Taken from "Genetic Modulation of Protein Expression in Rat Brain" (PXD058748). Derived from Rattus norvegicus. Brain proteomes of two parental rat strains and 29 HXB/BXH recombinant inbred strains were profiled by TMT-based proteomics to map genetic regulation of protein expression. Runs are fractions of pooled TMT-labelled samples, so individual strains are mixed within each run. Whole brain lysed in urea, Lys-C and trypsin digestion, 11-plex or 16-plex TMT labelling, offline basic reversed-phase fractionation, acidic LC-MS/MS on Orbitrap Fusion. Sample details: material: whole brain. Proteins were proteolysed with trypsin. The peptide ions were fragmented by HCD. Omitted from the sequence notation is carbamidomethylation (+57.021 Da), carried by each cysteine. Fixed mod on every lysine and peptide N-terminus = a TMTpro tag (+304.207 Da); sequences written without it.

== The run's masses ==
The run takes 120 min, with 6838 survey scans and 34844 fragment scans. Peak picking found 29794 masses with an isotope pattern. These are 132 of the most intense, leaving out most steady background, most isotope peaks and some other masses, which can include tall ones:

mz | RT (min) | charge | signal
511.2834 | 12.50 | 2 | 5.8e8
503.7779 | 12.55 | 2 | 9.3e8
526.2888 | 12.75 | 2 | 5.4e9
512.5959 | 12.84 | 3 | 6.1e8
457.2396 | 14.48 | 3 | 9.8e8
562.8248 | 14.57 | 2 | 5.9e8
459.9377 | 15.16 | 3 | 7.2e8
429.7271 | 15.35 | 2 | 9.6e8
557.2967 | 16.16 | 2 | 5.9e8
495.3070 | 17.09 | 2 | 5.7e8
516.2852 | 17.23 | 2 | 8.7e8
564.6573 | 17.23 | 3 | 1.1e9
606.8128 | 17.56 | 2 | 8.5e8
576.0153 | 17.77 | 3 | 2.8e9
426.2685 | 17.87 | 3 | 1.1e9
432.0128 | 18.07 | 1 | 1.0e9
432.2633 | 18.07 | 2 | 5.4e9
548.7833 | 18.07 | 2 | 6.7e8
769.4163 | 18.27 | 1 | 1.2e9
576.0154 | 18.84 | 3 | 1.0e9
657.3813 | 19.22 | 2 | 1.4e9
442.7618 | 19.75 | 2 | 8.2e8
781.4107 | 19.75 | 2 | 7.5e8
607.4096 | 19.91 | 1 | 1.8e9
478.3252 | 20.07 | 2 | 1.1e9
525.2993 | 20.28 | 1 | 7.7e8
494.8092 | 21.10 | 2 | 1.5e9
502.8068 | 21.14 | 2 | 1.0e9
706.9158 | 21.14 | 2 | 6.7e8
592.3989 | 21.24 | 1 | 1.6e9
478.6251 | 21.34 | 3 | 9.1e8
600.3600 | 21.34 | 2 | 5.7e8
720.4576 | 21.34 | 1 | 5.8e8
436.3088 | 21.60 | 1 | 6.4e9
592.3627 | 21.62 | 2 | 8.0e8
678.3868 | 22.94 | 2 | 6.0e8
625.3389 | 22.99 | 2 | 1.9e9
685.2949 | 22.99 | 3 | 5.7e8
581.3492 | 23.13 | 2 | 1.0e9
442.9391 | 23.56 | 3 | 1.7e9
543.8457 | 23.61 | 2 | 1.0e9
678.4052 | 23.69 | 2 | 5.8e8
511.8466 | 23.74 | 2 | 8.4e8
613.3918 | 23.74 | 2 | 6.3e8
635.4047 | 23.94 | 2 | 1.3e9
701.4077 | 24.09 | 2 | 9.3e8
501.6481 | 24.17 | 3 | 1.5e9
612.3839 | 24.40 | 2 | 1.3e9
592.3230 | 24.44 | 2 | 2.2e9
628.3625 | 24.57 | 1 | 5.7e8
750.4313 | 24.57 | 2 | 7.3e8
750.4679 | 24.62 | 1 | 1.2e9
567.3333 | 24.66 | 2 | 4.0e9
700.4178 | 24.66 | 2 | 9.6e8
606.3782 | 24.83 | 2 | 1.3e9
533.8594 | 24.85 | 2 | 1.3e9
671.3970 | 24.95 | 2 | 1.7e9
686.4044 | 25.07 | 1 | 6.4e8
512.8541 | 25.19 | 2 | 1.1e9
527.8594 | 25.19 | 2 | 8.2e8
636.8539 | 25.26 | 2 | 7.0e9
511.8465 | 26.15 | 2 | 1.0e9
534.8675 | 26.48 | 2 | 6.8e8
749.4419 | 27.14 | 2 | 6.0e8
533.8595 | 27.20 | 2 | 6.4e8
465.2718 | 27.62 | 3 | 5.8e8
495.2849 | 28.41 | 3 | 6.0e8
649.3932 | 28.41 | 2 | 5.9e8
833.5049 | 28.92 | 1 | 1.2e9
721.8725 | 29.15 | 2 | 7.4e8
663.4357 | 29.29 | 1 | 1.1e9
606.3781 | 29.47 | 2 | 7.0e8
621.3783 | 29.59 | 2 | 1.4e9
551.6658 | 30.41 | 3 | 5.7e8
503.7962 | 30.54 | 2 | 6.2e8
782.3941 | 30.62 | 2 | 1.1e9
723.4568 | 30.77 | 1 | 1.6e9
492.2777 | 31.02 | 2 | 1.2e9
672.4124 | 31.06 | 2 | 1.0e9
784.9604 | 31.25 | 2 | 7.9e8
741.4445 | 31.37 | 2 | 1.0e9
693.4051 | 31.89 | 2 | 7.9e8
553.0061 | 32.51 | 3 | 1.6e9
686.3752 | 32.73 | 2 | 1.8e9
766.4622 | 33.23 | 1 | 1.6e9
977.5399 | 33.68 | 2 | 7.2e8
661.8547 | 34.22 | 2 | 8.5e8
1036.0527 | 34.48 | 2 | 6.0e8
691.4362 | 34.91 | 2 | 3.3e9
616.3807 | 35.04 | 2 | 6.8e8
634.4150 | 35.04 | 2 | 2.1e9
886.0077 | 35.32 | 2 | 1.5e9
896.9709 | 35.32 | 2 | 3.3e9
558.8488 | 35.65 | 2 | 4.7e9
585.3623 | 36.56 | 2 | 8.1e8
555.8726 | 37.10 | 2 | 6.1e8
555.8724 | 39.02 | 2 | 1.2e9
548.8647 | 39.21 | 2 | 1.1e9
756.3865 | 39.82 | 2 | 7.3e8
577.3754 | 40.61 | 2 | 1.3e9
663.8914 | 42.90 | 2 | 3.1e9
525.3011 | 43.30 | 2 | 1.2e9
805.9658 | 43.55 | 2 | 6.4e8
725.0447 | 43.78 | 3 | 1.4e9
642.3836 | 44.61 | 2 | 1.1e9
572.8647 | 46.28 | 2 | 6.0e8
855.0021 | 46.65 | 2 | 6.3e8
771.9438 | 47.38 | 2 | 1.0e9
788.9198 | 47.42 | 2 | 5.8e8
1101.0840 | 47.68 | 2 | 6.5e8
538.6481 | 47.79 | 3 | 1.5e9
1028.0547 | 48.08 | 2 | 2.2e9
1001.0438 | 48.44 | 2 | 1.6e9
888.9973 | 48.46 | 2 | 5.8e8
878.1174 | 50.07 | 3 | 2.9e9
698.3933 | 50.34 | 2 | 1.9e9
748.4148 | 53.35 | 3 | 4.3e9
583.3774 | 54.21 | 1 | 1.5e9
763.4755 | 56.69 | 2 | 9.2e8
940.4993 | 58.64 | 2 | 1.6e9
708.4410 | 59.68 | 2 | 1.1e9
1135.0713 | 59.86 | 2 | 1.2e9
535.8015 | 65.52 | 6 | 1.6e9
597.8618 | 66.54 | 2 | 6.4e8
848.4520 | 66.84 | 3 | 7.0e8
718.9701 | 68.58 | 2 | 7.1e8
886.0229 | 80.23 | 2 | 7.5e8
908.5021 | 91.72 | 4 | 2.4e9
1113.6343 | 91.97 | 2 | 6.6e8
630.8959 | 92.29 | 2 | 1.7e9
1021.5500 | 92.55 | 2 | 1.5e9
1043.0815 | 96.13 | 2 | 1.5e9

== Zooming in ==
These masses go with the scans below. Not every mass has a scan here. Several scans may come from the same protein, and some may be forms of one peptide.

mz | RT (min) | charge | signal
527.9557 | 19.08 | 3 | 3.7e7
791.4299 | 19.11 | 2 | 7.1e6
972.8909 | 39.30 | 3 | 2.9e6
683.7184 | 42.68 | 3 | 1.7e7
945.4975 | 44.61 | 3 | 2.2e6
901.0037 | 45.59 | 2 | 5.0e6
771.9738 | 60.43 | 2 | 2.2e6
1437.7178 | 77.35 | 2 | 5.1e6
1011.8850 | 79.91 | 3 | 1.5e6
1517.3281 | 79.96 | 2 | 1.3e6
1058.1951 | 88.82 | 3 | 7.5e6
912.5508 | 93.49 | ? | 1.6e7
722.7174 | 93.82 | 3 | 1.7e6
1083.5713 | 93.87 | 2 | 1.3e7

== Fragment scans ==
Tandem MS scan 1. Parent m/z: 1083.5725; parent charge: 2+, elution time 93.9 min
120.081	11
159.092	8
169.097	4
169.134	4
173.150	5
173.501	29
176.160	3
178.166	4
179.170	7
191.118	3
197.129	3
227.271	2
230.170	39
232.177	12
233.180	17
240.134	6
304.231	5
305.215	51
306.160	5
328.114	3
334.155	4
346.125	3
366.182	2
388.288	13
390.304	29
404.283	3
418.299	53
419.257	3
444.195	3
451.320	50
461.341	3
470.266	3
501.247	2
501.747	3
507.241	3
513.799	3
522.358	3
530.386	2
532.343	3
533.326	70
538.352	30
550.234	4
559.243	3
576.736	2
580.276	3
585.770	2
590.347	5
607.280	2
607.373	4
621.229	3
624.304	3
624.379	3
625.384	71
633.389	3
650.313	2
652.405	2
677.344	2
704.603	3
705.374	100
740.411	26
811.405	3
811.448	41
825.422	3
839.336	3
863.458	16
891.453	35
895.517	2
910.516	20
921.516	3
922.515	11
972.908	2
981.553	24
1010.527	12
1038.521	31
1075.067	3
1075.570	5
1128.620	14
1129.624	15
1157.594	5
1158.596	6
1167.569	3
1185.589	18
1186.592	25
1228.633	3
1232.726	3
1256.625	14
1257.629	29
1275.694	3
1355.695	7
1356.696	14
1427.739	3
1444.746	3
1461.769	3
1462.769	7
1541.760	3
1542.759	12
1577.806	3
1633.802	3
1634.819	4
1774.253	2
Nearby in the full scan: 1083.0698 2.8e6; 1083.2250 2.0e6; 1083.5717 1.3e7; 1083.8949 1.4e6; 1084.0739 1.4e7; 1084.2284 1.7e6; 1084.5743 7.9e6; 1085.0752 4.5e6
Suggested sequence: IDGDWFFAVADSSK - near certain, 99%
Protein: Leucine-rich repeat LGI family, member 3 (Lgi3, D3ZN61)
Annotation:
- y1, 451.32
- y2, 538.35
- y3, 625.38
- y4, 740.41
- y5, 811.45
- y6, 910.52
- y7, 981.55
- y8, 1128.62
- y9, 1275.69
- y10, 1461.77
- b1, 418.30
- b2, 533.33
- b3, 590.35
- b4, 705.37
- b5, 891.45
- b6, 1038.52
- b7, 1185.59
- b8, 1256.63
- b9, 1355.70
- b11, 1541.76
- y3-H2O, 607.37
- y10-NH3, 1444.75
- b7-H2O, 1167.57
- a1, 390.30
- a5, 863.46
- a6, 1010.53
- a7, 1157.59
- a8, 1228.63
- precursor-NH3²⁺, 1075.07
- internal WF-CO, 306.16
- internal WF, 334.16
- internal FFA, 366.18
- Imm-F, 120.08
- Imm-W, 159.09
- intact tag, 305.22
- precursor-NH3²⁺ M+1, 1075.57
- y8 M+1, 1129.62
- a7 M+1, 1158.60
- b7 M+1, 1186.59

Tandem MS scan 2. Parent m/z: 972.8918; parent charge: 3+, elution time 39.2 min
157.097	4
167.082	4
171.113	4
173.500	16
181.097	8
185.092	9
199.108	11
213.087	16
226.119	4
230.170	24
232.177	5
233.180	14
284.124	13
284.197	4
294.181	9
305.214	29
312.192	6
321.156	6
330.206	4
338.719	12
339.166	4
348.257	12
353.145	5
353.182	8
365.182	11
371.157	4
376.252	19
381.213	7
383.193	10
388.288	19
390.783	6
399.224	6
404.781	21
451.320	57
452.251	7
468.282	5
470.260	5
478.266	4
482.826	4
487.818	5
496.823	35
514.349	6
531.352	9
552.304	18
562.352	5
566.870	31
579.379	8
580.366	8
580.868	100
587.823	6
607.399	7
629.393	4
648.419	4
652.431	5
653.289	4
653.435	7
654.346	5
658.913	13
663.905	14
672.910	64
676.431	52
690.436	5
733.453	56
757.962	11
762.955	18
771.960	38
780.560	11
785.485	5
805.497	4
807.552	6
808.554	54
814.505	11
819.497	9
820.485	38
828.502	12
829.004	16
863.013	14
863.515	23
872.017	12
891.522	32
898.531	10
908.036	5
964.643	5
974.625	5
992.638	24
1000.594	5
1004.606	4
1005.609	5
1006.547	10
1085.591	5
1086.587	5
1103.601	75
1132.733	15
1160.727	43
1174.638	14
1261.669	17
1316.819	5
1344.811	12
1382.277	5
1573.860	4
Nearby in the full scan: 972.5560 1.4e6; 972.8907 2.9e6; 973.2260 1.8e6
Suggested sequence: AKPSPAPSPTISAPDASGPQK - near certain, 99%
Protein: Peroxisomal biogenesis factor 19 (Pex19, Q9QYU1)
Annotation:
- y1, 451.32
- y2, 579.38
- y3, 676.43
- y3²⁺, 338.72
- y4, 733.45
- y5, 820.49
- y6, 891.52
- y7, 1006.55
- y8, 1103.60
- y8²⁺, 552.30
- y9, 1174.64
- y9²⁺, 587.82
- y10, 1261.67
- b1, 376.25
- b2, 808.55
- b2²⁺, 404.78
- b4, 992.64
- b4²⁺, 496.82
- b6, 1160.73
- b6²⁺, 580.87
- b7²⁺, 629.39
- b8, 1344.81
- b8²⁺, 672.91
- b10²⁺, 771.96
- b11²⁺, 828.50
- b12²⁺, 872.02
- y2-NH3, 562.35
- y3-NH3²⁺, 330.21
- y8-H2O, 1085.59
- b4-H2O, 974.63
- b4-H2O²⁺, 487.82
- b8-H2O²⁺, 663.91
- b10-H2O²⁺, 762.96
- b11-H2O²⁺, 819.50
- b12-H2O²⁺, 863.01
- b13-H2O²⁺, 898.53
- a1, 348.26
- a2, 780.56
- a4, 964.64
- a6, 1132.73
- a8, 1316.82
- internal PS-CO, 157.10
- internal PS-H2O, 167.08
- internal PT-CO, 171.11
- internal PT-H2O, 181.10
- internal PS, 185.09
- internal PT, 199.11
- internal PD, 213.09
- internal PQ, 226.12
- internal APD, 284.12
- internal PTI-H2O, 294.18
- internal PTI, 312.19
- internal PSPA, 353.18
- internal SAPD, 371.16
- internal PSPT, 383.19
- internal SPTI, 399.22
- internal PTISA, 470.26
- intact tag, 305.21
- b11²⁺ M+1, 829.00
- b12-H2O²⁺ M+1, 863.52
- y8-H2O M+1, 1086.59

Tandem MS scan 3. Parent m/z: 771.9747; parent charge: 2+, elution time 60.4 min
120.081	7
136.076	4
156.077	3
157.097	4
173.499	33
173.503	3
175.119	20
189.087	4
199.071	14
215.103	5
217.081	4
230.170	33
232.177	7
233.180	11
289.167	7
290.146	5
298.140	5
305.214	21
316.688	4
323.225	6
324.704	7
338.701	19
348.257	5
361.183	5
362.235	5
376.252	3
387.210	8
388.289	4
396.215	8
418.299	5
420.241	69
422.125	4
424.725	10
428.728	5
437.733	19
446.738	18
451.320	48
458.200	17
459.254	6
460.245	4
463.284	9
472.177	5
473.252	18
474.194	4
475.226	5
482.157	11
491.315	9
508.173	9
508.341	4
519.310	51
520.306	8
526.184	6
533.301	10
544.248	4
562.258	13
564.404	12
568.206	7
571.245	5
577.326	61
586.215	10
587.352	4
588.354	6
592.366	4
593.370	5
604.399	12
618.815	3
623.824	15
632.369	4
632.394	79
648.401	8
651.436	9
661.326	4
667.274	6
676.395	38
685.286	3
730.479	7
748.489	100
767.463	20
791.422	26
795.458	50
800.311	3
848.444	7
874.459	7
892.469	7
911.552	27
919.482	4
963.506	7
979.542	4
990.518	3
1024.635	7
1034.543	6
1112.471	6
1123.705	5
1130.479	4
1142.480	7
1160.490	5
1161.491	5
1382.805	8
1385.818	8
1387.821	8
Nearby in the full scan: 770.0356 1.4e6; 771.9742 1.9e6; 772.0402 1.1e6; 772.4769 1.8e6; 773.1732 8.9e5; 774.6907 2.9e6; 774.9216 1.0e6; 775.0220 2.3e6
Suggested sequence: DVLYPSLK - near certain, 99%
Protein: Peroxisomal biogenesis factor 19 (Pex19, Q9QYU1)
Annotation:
- y1, 451.32
- y2, 564.40
- y3, 651.44
- y4, 748.49
- y5, 911.55
- y6, 1024.64
- y7, 1123.71
- b1, 420.24
- b2, 519.31
- b3, 632.39
- b4, 795.46
- b6, 979.54
- y4-H2O, 730.48
- a2, 491.32
- a3, 604.40
- a4, 767.46
- Imm-Y, 136.08
- intact tag, 305.21

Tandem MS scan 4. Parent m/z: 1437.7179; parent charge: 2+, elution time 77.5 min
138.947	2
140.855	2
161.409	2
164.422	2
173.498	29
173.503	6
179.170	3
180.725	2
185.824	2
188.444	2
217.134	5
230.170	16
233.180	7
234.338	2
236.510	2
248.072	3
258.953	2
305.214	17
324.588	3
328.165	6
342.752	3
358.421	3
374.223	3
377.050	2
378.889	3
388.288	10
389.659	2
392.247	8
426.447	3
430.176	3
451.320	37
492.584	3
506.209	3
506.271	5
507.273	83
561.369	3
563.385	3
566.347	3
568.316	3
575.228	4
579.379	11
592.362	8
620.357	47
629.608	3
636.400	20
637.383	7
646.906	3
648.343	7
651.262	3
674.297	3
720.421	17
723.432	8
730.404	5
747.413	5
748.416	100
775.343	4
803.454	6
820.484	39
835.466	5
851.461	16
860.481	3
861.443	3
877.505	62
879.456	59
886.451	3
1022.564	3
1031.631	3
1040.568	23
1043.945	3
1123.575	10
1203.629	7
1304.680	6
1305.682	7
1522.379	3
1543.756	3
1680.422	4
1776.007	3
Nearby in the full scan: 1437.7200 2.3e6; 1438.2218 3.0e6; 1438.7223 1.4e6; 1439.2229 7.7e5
Suggested sequence: SDIQMPFTCSVTYYGPSGQK - near certain, 99%
Protein: CD166 antigen (Alcam, O35112)
Annotation:
- y1, 451.32
- y2, 579.38
- y3, 636.40
- y4, 723.43
- y5, 820.48
- y6, 877.51
- y7, 1040.57
- y8, 1203.63
- y9, 1304.68
- b1, 392.25
- b2, 507.27
- b3, 620.36
- b4, 748.42
- b5, 879.46
- b7, 1123.58
- y2-H2O, 561.37
- y5-NH3, 803.45
- y6-NH3, 860.48
- y7-H2O, 1022.56
- b4-H2O, 730.40
- b5-H2O, 861.44
- a3, 592.36
- a4, 720.42
- a5, 851.46
- internal CS, 248.07
- internal PFTC, 506.21
- intact tag, 305.21
- y9 M+1, 1305.68

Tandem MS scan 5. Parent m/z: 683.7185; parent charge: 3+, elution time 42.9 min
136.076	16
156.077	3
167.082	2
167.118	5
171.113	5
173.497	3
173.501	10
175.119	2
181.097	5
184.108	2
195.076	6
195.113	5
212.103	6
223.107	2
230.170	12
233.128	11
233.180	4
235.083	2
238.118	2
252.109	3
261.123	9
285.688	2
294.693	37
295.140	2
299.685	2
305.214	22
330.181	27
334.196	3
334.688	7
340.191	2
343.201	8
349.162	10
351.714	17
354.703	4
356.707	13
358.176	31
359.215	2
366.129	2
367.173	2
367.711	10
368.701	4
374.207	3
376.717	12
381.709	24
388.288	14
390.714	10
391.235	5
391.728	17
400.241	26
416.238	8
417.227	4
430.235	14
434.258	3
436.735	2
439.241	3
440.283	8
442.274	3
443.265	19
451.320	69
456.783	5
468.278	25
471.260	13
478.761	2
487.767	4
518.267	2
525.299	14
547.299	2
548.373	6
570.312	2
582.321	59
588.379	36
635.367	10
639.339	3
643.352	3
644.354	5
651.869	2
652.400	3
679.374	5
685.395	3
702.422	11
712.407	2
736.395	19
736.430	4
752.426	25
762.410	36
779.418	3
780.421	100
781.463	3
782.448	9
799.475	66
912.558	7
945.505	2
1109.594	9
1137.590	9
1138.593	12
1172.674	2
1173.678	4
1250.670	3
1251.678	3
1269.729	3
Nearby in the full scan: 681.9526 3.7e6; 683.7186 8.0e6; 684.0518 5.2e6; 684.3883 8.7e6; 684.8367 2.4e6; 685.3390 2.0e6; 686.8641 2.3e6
Suggested sequence: YGGPTPPYIPNHK - near certain, 99%
Protein: N-terminal EF-hand calcium-binding protein 2 (Necab2, F1LQY6)
Annotation:
- y1, 451.32
- y2, 588.38
- y2²⁺, 294.69
- y3, 702.42
- y3²⁺, 351.71
- y4, 799.48
- y4²⁺, 400.24
- y5, 912.56
- y5²⁺, 456.78
- y7, 1172.67
- y8, 1269.73
- y8²⁺, 635.37
- b1, 468.28
- b2, 525.30
- b3, 582.32
- b4, 679.37
- b5, 780.42
- b8, 1137.59
- b9, 1250.67
- y3-NH3, 685.40
- y3-NH3²⁺, 343.20
- y4-H2O, 781.46
- y4-NH3, 782.45
- y4-NH3²⁺, 391.73
- b5-H2O, 762.41
- a1, 440.28
- a5, 752.43
- a8, 1109.59
- internal PP-CO, 167.12
- internal PN-CO, 184.11
- internal PP, 195.11
- internal PN, 212.10
- internal PY-CO, 233.13
- internal NH, 252.11
- internal PY, 261.12
- internal PNH, 349.16
- internal PPY, 358.18
- internal PYI, 374.21
- internal PPYI, 471.26
- Imm-Y, 136.08
- intact tag, 305.21
- b8 M+1, 1138.59
- b9 M+1, 1251.68

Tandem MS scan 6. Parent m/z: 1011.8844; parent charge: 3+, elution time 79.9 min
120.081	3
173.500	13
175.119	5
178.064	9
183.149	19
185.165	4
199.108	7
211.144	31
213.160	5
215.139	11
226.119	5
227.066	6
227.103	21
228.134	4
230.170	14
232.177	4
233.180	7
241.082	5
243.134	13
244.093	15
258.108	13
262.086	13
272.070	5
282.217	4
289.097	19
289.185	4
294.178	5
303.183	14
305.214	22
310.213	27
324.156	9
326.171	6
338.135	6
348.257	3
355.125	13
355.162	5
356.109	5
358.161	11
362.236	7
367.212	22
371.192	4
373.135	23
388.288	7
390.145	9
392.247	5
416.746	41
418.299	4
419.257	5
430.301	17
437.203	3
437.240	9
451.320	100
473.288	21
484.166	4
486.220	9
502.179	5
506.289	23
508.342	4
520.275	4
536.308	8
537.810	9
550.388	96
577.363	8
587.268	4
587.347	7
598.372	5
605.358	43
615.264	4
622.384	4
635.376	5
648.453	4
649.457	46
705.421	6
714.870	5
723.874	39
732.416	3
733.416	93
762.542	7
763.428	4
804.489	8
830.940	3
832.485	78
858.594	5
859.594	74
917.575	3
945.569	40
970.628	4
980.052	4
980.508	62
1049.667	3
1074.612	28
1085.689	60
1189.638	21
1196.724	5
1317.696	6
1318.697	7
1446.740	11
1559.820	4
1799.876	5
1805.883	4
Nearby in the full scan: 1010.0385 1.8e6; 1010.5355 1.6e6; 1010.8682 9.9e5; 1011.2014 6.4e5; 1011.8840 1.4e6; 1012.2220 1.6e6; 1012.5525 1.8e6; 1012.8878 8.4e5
Suggested sequence: GGSVQVLEDQELTCQPEPLVVK - near certain, 99%
Protein: Methanethiol oxidase (Selenbp1, Q8VIF7)
Annotation:
- y1, 451.32
- y2, 550.39
- y3, 649.46
- y4, 762.54
- y5, 859.59
- y5²⁺, 430.30
- y7, 1085.69
- b1, 362.24
- b2, 419.26
- b3, 506.29
- b4, 605.36
- b5, 733.42
- b6, 832.49
- b7, 945.57
- b8, 1074.61
- b9, 1189.64
- b10, 1317.70
- b11, 1446.74
- b12, 1559.82
- y6-H2O, 970.63
- y8-NH3, 1196.72
- y8-H2O²⁺, 598.37
- b4-H2O, 587.35
- a4, 577.36
- a5, 705.42
- a6, 804.49
- a7, 917.58
- internal PL-CO, 183.15
- internal VL-CO, 185.17
- internal PE-CO, 199.11
- internal PL, 211.14
- internal VL, 213.16
- internal LT, 215.14
- internal QP, 226.12
- internal PE, 227.10
- internal VQ, 228.13
- internal LE, 243.13
- internal DQ, 244.09
- internal QE, 258.11
- internal TC, 262.09
- internal CQ, 289.10
- internal PLV, 310.21
- internal PEP, 324.16
- internal EDQ-H2O, 355.13
- internal QPE, 355.16
- internal LED, 358.16
- internal QEL, 371.19
- internal EDQ, 373.14
- internal TCQ, 390.15
- internal PEPL, 437.24
- internal LEDQ, 486.22
- internal EDQE, 502.18
- internal PEPLV, 536.31
- internal PEPLVV, 635.38
- intact tag, 305.21
- b10 M+1, 1318.70

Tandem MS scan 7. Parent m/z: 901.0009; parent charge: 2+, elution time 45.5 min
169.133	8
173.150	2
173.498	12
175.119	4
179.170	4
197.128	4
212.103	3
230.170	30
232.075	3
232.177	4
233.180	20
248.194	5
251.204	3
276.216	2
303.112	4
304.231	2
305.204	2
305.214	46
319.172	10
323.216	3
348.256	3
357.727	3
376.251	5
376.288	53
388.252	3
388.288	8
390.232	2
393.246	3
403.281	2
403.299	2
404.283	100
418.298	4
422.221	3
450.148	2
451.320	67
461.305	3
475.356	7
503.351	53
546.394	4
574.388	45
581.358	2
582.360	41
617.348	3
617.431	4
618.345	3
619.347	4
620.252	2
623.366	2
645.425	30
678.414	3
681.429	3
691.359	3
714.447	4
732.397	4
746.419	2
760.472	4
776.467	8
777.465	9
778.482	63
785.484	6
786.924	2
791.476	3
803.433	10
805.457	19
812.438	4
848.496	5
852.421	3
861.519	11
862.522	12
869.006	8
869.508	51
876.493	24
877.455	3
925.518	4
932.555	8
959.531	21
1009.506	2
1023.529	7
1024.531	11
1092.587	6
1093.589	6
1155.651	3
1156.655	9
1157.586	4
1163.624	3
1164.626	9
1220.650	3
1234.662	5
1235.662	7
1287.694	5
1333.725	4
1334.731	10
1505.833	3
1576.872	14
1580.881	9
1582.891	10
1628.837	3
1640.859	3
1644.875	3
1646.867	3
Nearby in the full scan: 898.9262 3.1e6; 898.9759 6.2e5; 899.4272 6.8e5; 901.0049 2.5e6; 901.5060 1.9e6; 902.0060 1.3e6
Suggested sequence: VVAACAM[Oxidation]PVMK - near certain, 99%
Protein: NADH-ubiquinone oxidoreductase 75 kDa subunit, mitochondrial (Ndufs1, Q66HF1)
Annotation:
- y1, 451.32
- y2, 582.36
- y3, 681.43
- y4, 778.48
- y5, 925.52
- b1, 404.28
- b2, 503.35
- b3, 574.39
- b4, 645.43
- b5, 805.46
- b6, 876.49
- b7, 1023.53
- y4-H2O, 760.47
- y5-CH4SO, 861.52
- y6-CH4SO, 932.56
- y7-CH4SO, 1092.59
- y8-CH4SO, 1163.62
- y9-CH4SO, 1234.66
- y10-CH4SO, 1333.73
- b7-CH4SO, 959.53
- b9-CH4SO, 1155.65
- a1, 376.29
- a2, 475.36
- a3, 546.39
- a4, 617.43
- a5, 777.47
- a6, 848.50
- precursor-CH4SO²⁺, 869.01
- internal PV-CO, 169.13
- internal PV, 197.13
- internal AC, 232.08
- internal AAC, 303.11
- internal ACAM[Oxidation], 450.15
- intact tag, 305.21
- y5-CH4SO M+1, 862.52
- y7-CH4SO M+1, 1093.59
- y9-CH4SO M+1, 1235.66

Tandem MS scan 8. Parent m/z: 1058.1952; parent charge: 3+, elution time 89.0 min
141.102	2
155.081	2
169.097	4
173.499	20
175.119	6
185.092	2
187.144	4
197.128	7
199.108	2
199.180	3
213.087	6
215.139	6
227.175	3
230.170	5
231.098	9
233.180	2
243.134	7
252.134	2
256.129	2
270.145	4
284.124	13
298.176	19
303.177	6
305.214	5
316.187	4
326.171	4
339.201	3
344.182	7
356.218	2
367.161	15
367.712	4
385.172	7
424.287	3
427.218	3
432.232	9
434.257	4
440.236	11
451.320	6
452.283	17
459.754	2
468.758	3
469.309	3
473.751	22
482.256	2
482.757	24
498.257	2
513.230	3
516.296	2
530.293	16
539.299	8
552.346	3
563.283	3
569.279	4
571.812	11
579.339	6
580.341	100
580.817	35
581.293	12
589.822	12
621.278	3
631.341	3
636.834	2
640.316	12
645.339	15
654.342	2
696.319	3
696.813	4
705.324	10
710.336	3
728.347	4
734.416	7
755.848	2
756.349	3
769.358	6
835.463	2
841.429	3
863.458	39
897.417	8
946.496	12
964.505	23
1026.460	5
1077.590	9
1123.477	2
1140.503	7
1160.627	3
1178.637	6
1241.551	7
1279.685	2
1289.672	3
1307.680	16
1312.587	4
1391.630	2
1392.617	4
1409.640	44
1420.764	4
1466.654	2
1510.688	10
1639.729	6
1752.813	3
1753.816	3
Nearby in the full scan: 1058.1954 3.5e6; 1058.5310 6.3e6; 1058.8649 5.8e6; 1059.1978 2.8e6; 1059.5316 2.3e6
Suggested sequence: FQPGETLTEILETPATNEQEAEHQR - near certain, 99%
Protein: IQ motif containing GTPase activating protein 1 (Iqgap1, A0A8I6AJK7)
Annotation:
- y1, 175.12
- y2, 303.18
- y3, 440.24
- y4, 569.28
- y5, 640.32
- y6, 769.36
- y7, 897.42
- y8, 1026.46
- y9, 1140.50
- y10, 1241.55
- y10²⁺, 621.28
- y11, 1312.59
- y12, 1409.64
- y12²⁺, 705.32
- y13, 1510.69
- y13²⁺, 755.85
- y14, 1639.73
- y15, 1752.81
- b1, 452.28
- b2, 580.34
- b4, 734.42
- b5, 863.46
- b6, 964.51
- b7, 1077.59
- b8, 1178.64
- b9, 1307.68
- b10, 1420.76
- y9-NH3, 1123.48
- y12-H2O, 1391.63
- y12-NH3, 1392.62
- y12-H2O²⁺, 696.32
- y12-NH3²⁺, 696.81
- b6-H2O, 946.50
- b8-H2O, 1160.63
- b9-H2O, 1289.67
- a1, 424.29
- a2, 552.35
- a5, 835.46
- a9, 1279.69
- internal PA-CO, 141.10
- internal PG, 155.08
- internal PA, 169.10
- internal TL-CO, 187.14
- internal TL-H2O, 197.13
- internal TP, 199.11
- internal IL-CO, 199.18
- internal ET-H2O, 213.09
- internal TL, 215.14
- internal IL, 227.18
- internal ET, 231.10
- internal EI, 243.13
- internal TPA-H2O, 252.13
- internal TPA, 270.15
- internal PGE, 284.12
- internal TLT-H2O, 298.18
- internal TLT, 316.19
- internal ETL-H2O, 326.17
- internal ETL, 344.18
- internal EIL, 356.22
- internal PGET, 385.17
- internal PGETL, 498.26
- internal PATNE, 513.23
- intact tag, 305.21
- y13²⁺ M+1, 756.35
- y15 M+1, 1753.82

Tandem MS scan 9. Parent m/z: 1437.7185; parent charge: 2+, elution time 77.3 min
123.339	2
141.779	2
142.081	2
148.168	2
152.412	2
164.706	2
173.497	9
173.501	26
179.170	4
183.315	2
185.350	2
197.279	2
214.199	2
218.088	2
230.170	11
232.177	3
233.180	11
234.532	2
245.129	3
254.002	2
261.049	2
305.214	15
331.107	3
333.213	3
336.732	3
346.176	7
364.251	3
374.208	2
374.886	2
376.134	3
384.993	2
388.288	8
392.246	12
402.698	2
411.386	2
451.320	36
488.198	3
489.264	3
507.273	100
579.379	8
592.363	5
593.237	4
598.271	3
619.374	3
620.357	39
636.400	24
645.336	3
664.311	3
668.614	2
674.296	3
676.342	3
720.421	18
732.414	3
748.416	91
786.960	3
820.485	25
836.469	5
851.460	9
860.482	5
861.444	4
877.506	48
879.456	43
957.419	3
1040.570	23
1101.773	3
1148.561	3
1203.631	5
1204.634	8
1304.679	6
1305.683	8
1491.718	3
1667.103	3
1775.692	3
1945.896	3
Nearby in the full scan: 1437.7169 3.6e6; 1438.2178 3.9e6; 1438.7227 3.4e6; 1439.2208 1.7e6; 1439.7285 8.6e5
Same precursor as scan 4 and at about the same time. Shared peaks include that scan's y1, y2, y3, y5, y6, y7, y8 and y9.
Suggested sequence: SDIQMPFTCSVTYYGPSGQK - near certain, 99%
Protein: CD166 antigen (Alcam, O35112)
Annotation:
- y1, 451.32
- y2, 579.38
- y3, 636.40
- y5, 820.49
- y6, 877.51
- y7, 1040.57
- y8, 1203.63
- y9, 1304.68
- b1, 392.25
- b2, 507.27
- b3, 620.36
- b4, 748.42
- b5, 879.46
- y3-NH3, 619.37
- y6-NH3, 860.48
- b2-H2O, 489.26
- b5-H2O, 861.44
- a1, 364.25
- a3, 592.36
- a4, 720.42
- a5, 851.46
- internal PF, 245.13
- internal PFT, 346.18
- internal PFTCS, 593.24
- intact tag, 305.21
- y9 M+1, 1305.68

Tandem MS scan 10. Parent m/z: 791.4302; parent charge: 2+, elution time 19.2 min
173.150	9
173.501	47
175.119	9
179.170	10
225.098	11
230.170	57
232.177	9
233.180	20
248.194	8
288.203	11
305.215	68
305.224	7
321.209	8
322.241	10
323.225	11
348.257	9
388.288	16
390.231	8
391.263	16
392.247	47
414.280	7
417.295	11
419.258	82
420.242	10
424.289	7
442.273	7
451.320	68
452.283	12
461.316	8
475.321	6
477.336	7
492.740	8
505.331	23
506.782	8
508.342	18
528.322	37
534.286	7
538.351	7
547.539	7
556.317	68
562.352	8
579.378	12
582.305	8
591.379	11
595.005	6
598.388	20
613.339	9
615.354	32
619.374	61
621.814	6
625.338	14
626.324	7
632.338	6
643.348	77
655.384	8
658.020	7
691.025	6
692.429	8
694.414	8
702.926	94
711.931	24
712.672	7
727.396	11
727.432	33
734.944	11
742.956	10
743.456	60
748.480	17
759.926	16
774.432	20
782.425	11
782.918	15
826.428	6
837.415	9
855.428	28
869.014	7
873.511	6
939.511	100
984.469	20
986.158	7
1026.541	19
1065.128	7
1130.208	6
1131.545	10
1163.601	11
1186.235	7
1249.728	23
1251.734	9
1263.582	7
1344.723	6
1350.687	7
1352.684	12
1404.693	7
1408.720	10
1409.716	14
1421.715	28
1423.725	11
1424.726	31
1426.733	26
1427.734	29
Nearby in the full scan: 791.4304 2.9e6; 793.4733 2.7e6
Suggested sequence: NHSPDEFK - near certain, 99%
Protein: Enoyl-[acyl-carrier-protein] reductase, mitochondrial (Mecr, Q9Z311)
Annotation:
- y1, 451.32
- y2, 598.39
- y3, 727.43
- y5, 939.51
- y6, 1026.54
- y7, 1163.60
- y7²⁺, 582.31
- b1, 419.26
- b2, 556.32
- b3, 643.35
- b5, 855.43
- b6, 984.47
- b6²⁺, 492.74
- b7, 1131.55
- b3-H2O, 625.34
- b3-NH3, 626.32
- b5-H2O, 837.42
- a1, 391.26
- a2, 528.32
- a3, 615.35
- precursor-H2O²⁺, 782.43
- precursor-NH3²⁺, 782.92
- intact tag, 305.22

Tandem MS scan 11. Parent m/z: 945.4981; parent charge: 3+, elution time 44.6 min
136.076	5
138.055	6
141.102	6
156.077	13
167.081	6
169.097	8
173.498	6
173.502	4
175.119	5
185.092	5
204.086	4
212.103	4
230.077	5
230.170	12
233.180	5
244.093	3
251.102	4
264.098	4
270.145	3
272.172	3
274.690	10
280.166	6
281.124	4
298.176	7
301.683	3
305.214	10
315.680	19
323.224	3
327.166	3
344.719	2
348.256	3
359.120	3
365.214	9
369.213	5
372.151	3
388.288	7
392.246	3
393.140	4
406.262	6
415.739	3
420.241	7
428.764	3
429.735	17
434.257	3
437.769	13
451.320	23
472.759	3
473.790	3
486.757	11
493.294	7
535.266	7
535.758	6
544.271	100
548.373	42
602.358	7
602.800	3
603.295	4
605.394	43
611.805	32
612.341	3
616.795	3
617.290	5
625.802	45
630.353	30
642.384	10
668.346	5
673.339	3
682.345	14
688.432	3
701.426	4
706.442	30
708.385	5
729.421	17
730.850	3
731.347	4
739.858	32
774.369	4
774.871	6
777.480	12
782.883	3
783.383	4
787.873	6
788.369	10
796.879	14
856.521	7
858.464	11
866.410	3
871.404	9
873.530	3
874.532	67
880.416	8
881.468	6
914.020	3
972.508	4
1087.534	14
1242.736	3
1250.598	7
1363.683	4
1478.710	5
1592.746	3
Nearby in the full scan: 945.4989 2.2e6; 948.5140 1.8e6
Suggested sequence: TSHVENDYIDNPSLAPATGPK - near certain, 99%
Protein: Sprouty RTK signaling antagonist 4 (Spry4, D3ZJA3)
Annotation:
- y1, 451.32
- y2, 548.37
- y2²⁺, 274.69
- y3, 605.39
- y4, 706.44
- y5, 777.48
- y6, 874.53
- y6²⁺, 437.77
- y10, 1242.74
- b1, 406.26
- b2, 493.29
- b3, 630.35
- b3²⁺, 315.68
- b4, 729.42
- b4²⁺, 365.21
- b5, 858.46
- b5²⁺, 429.74
- b6, 972.51
- b6²⁺, 486.76
- b7, 1087.53
- b7²⁺, 544.27
- b8, 1250.60
- b8²⁺, 625.80
- b9, 1363.68
- b9²⁺, 682.35
- b10, 1478.71
- b10²⁺, 739.86
- b11, 1592.75
- b11²⁺, 796.88
- y4-H2O, 688.43
- y4-H2O²⁺, 344.72
- y6-H2O, 856.52
- y6-H2O²⁺, 428.76
- b3-H2O, 612.34
- b7-H2O²⁺, 535.27
- b7-NH3²⁺, 535.76
- b8-H2O²⁺, 616.80
- b8-NH3²⁺, 617.29
- b9-H2O²⁺, 673.34
- b10-H2O²⁺, 730.85
- b10-NH3²⁺, 731.35
- b11-H2O²⁺, 787.87
- b11-NH3²⁺, 788.37
- b13-NH3²⁺, 880.42
- a3, 602.36
- a4, 701.43
- internal AP-CO, 141.10
- internal PS-H2O, 167.08
- internal AP, 169.10
- internal PS, 185.09
- internal NP, 212.10
- internal ND, 230.08
- internal EN, 244.09
- internal PAT, 270.15
- internal PSL-H2O, 280.17
- internal PSL, 298.18
- internal PATG, 327.17
- internal END, 359.12
- internal PSLA, 369.21
- internal NDY, 393.14
- Imm-Y, 136.08
- intact tag, 305.21

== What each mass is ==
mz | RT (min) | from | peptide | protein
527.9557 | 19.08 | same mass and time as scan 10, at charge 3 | NHSPDEFK | Mecr
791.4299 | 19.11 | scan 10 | NHSPDEFK | Mecr
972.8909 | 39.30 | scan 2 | AKPSPAPSPTISAPDASGPQK | Pex19
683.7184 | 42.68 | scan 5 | YGGPTPPYIPNHK | Necab2
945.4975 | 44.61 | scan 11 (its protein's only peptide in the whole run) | TSHVENDYIDNPSLAPATGPK | Spry4 (rests on one peptide)
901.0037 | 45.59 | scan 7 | VVAACAM[Oxidation]PVMK | Ndufs1
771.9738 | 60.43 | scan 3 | DVLYPSLK | Pex19
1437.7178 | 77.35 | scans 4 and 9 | SDIQMPFTCSVTYYGPSGQK | Alcam
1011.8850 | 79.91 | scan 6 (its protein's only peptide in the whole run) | GGSVQVLEDQELTCQPEPLVVK | Selenbp1 (rests on one peptide)
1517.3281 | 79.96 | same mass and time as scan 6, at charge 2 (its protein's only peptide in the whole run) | GGSVQVLEDQELTCQPEPLVVK | Selenbp1 (rests on one peptide)
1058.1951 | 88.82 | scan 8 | FQPGETLTEILETPATNEQEAEHQR | Iqgap1
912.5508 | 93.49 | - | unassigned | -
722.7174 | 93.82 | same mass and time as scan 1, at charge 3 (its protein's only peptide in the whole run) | IDGDWFFAVADSSK | Lgi3 (rests on one peptide)
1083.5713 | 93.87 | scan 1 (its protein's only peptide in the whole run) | IDGDWFFAVADSSK | Lgi3 (rests on one peptide)

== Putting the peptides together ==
- Scans 2 and 3: 2 peptides of Peroxisomal biogenesis factor 19 (Pex19, Q9QYU1). These scans cover residues 32-52 and 186-193 of its 299 residues.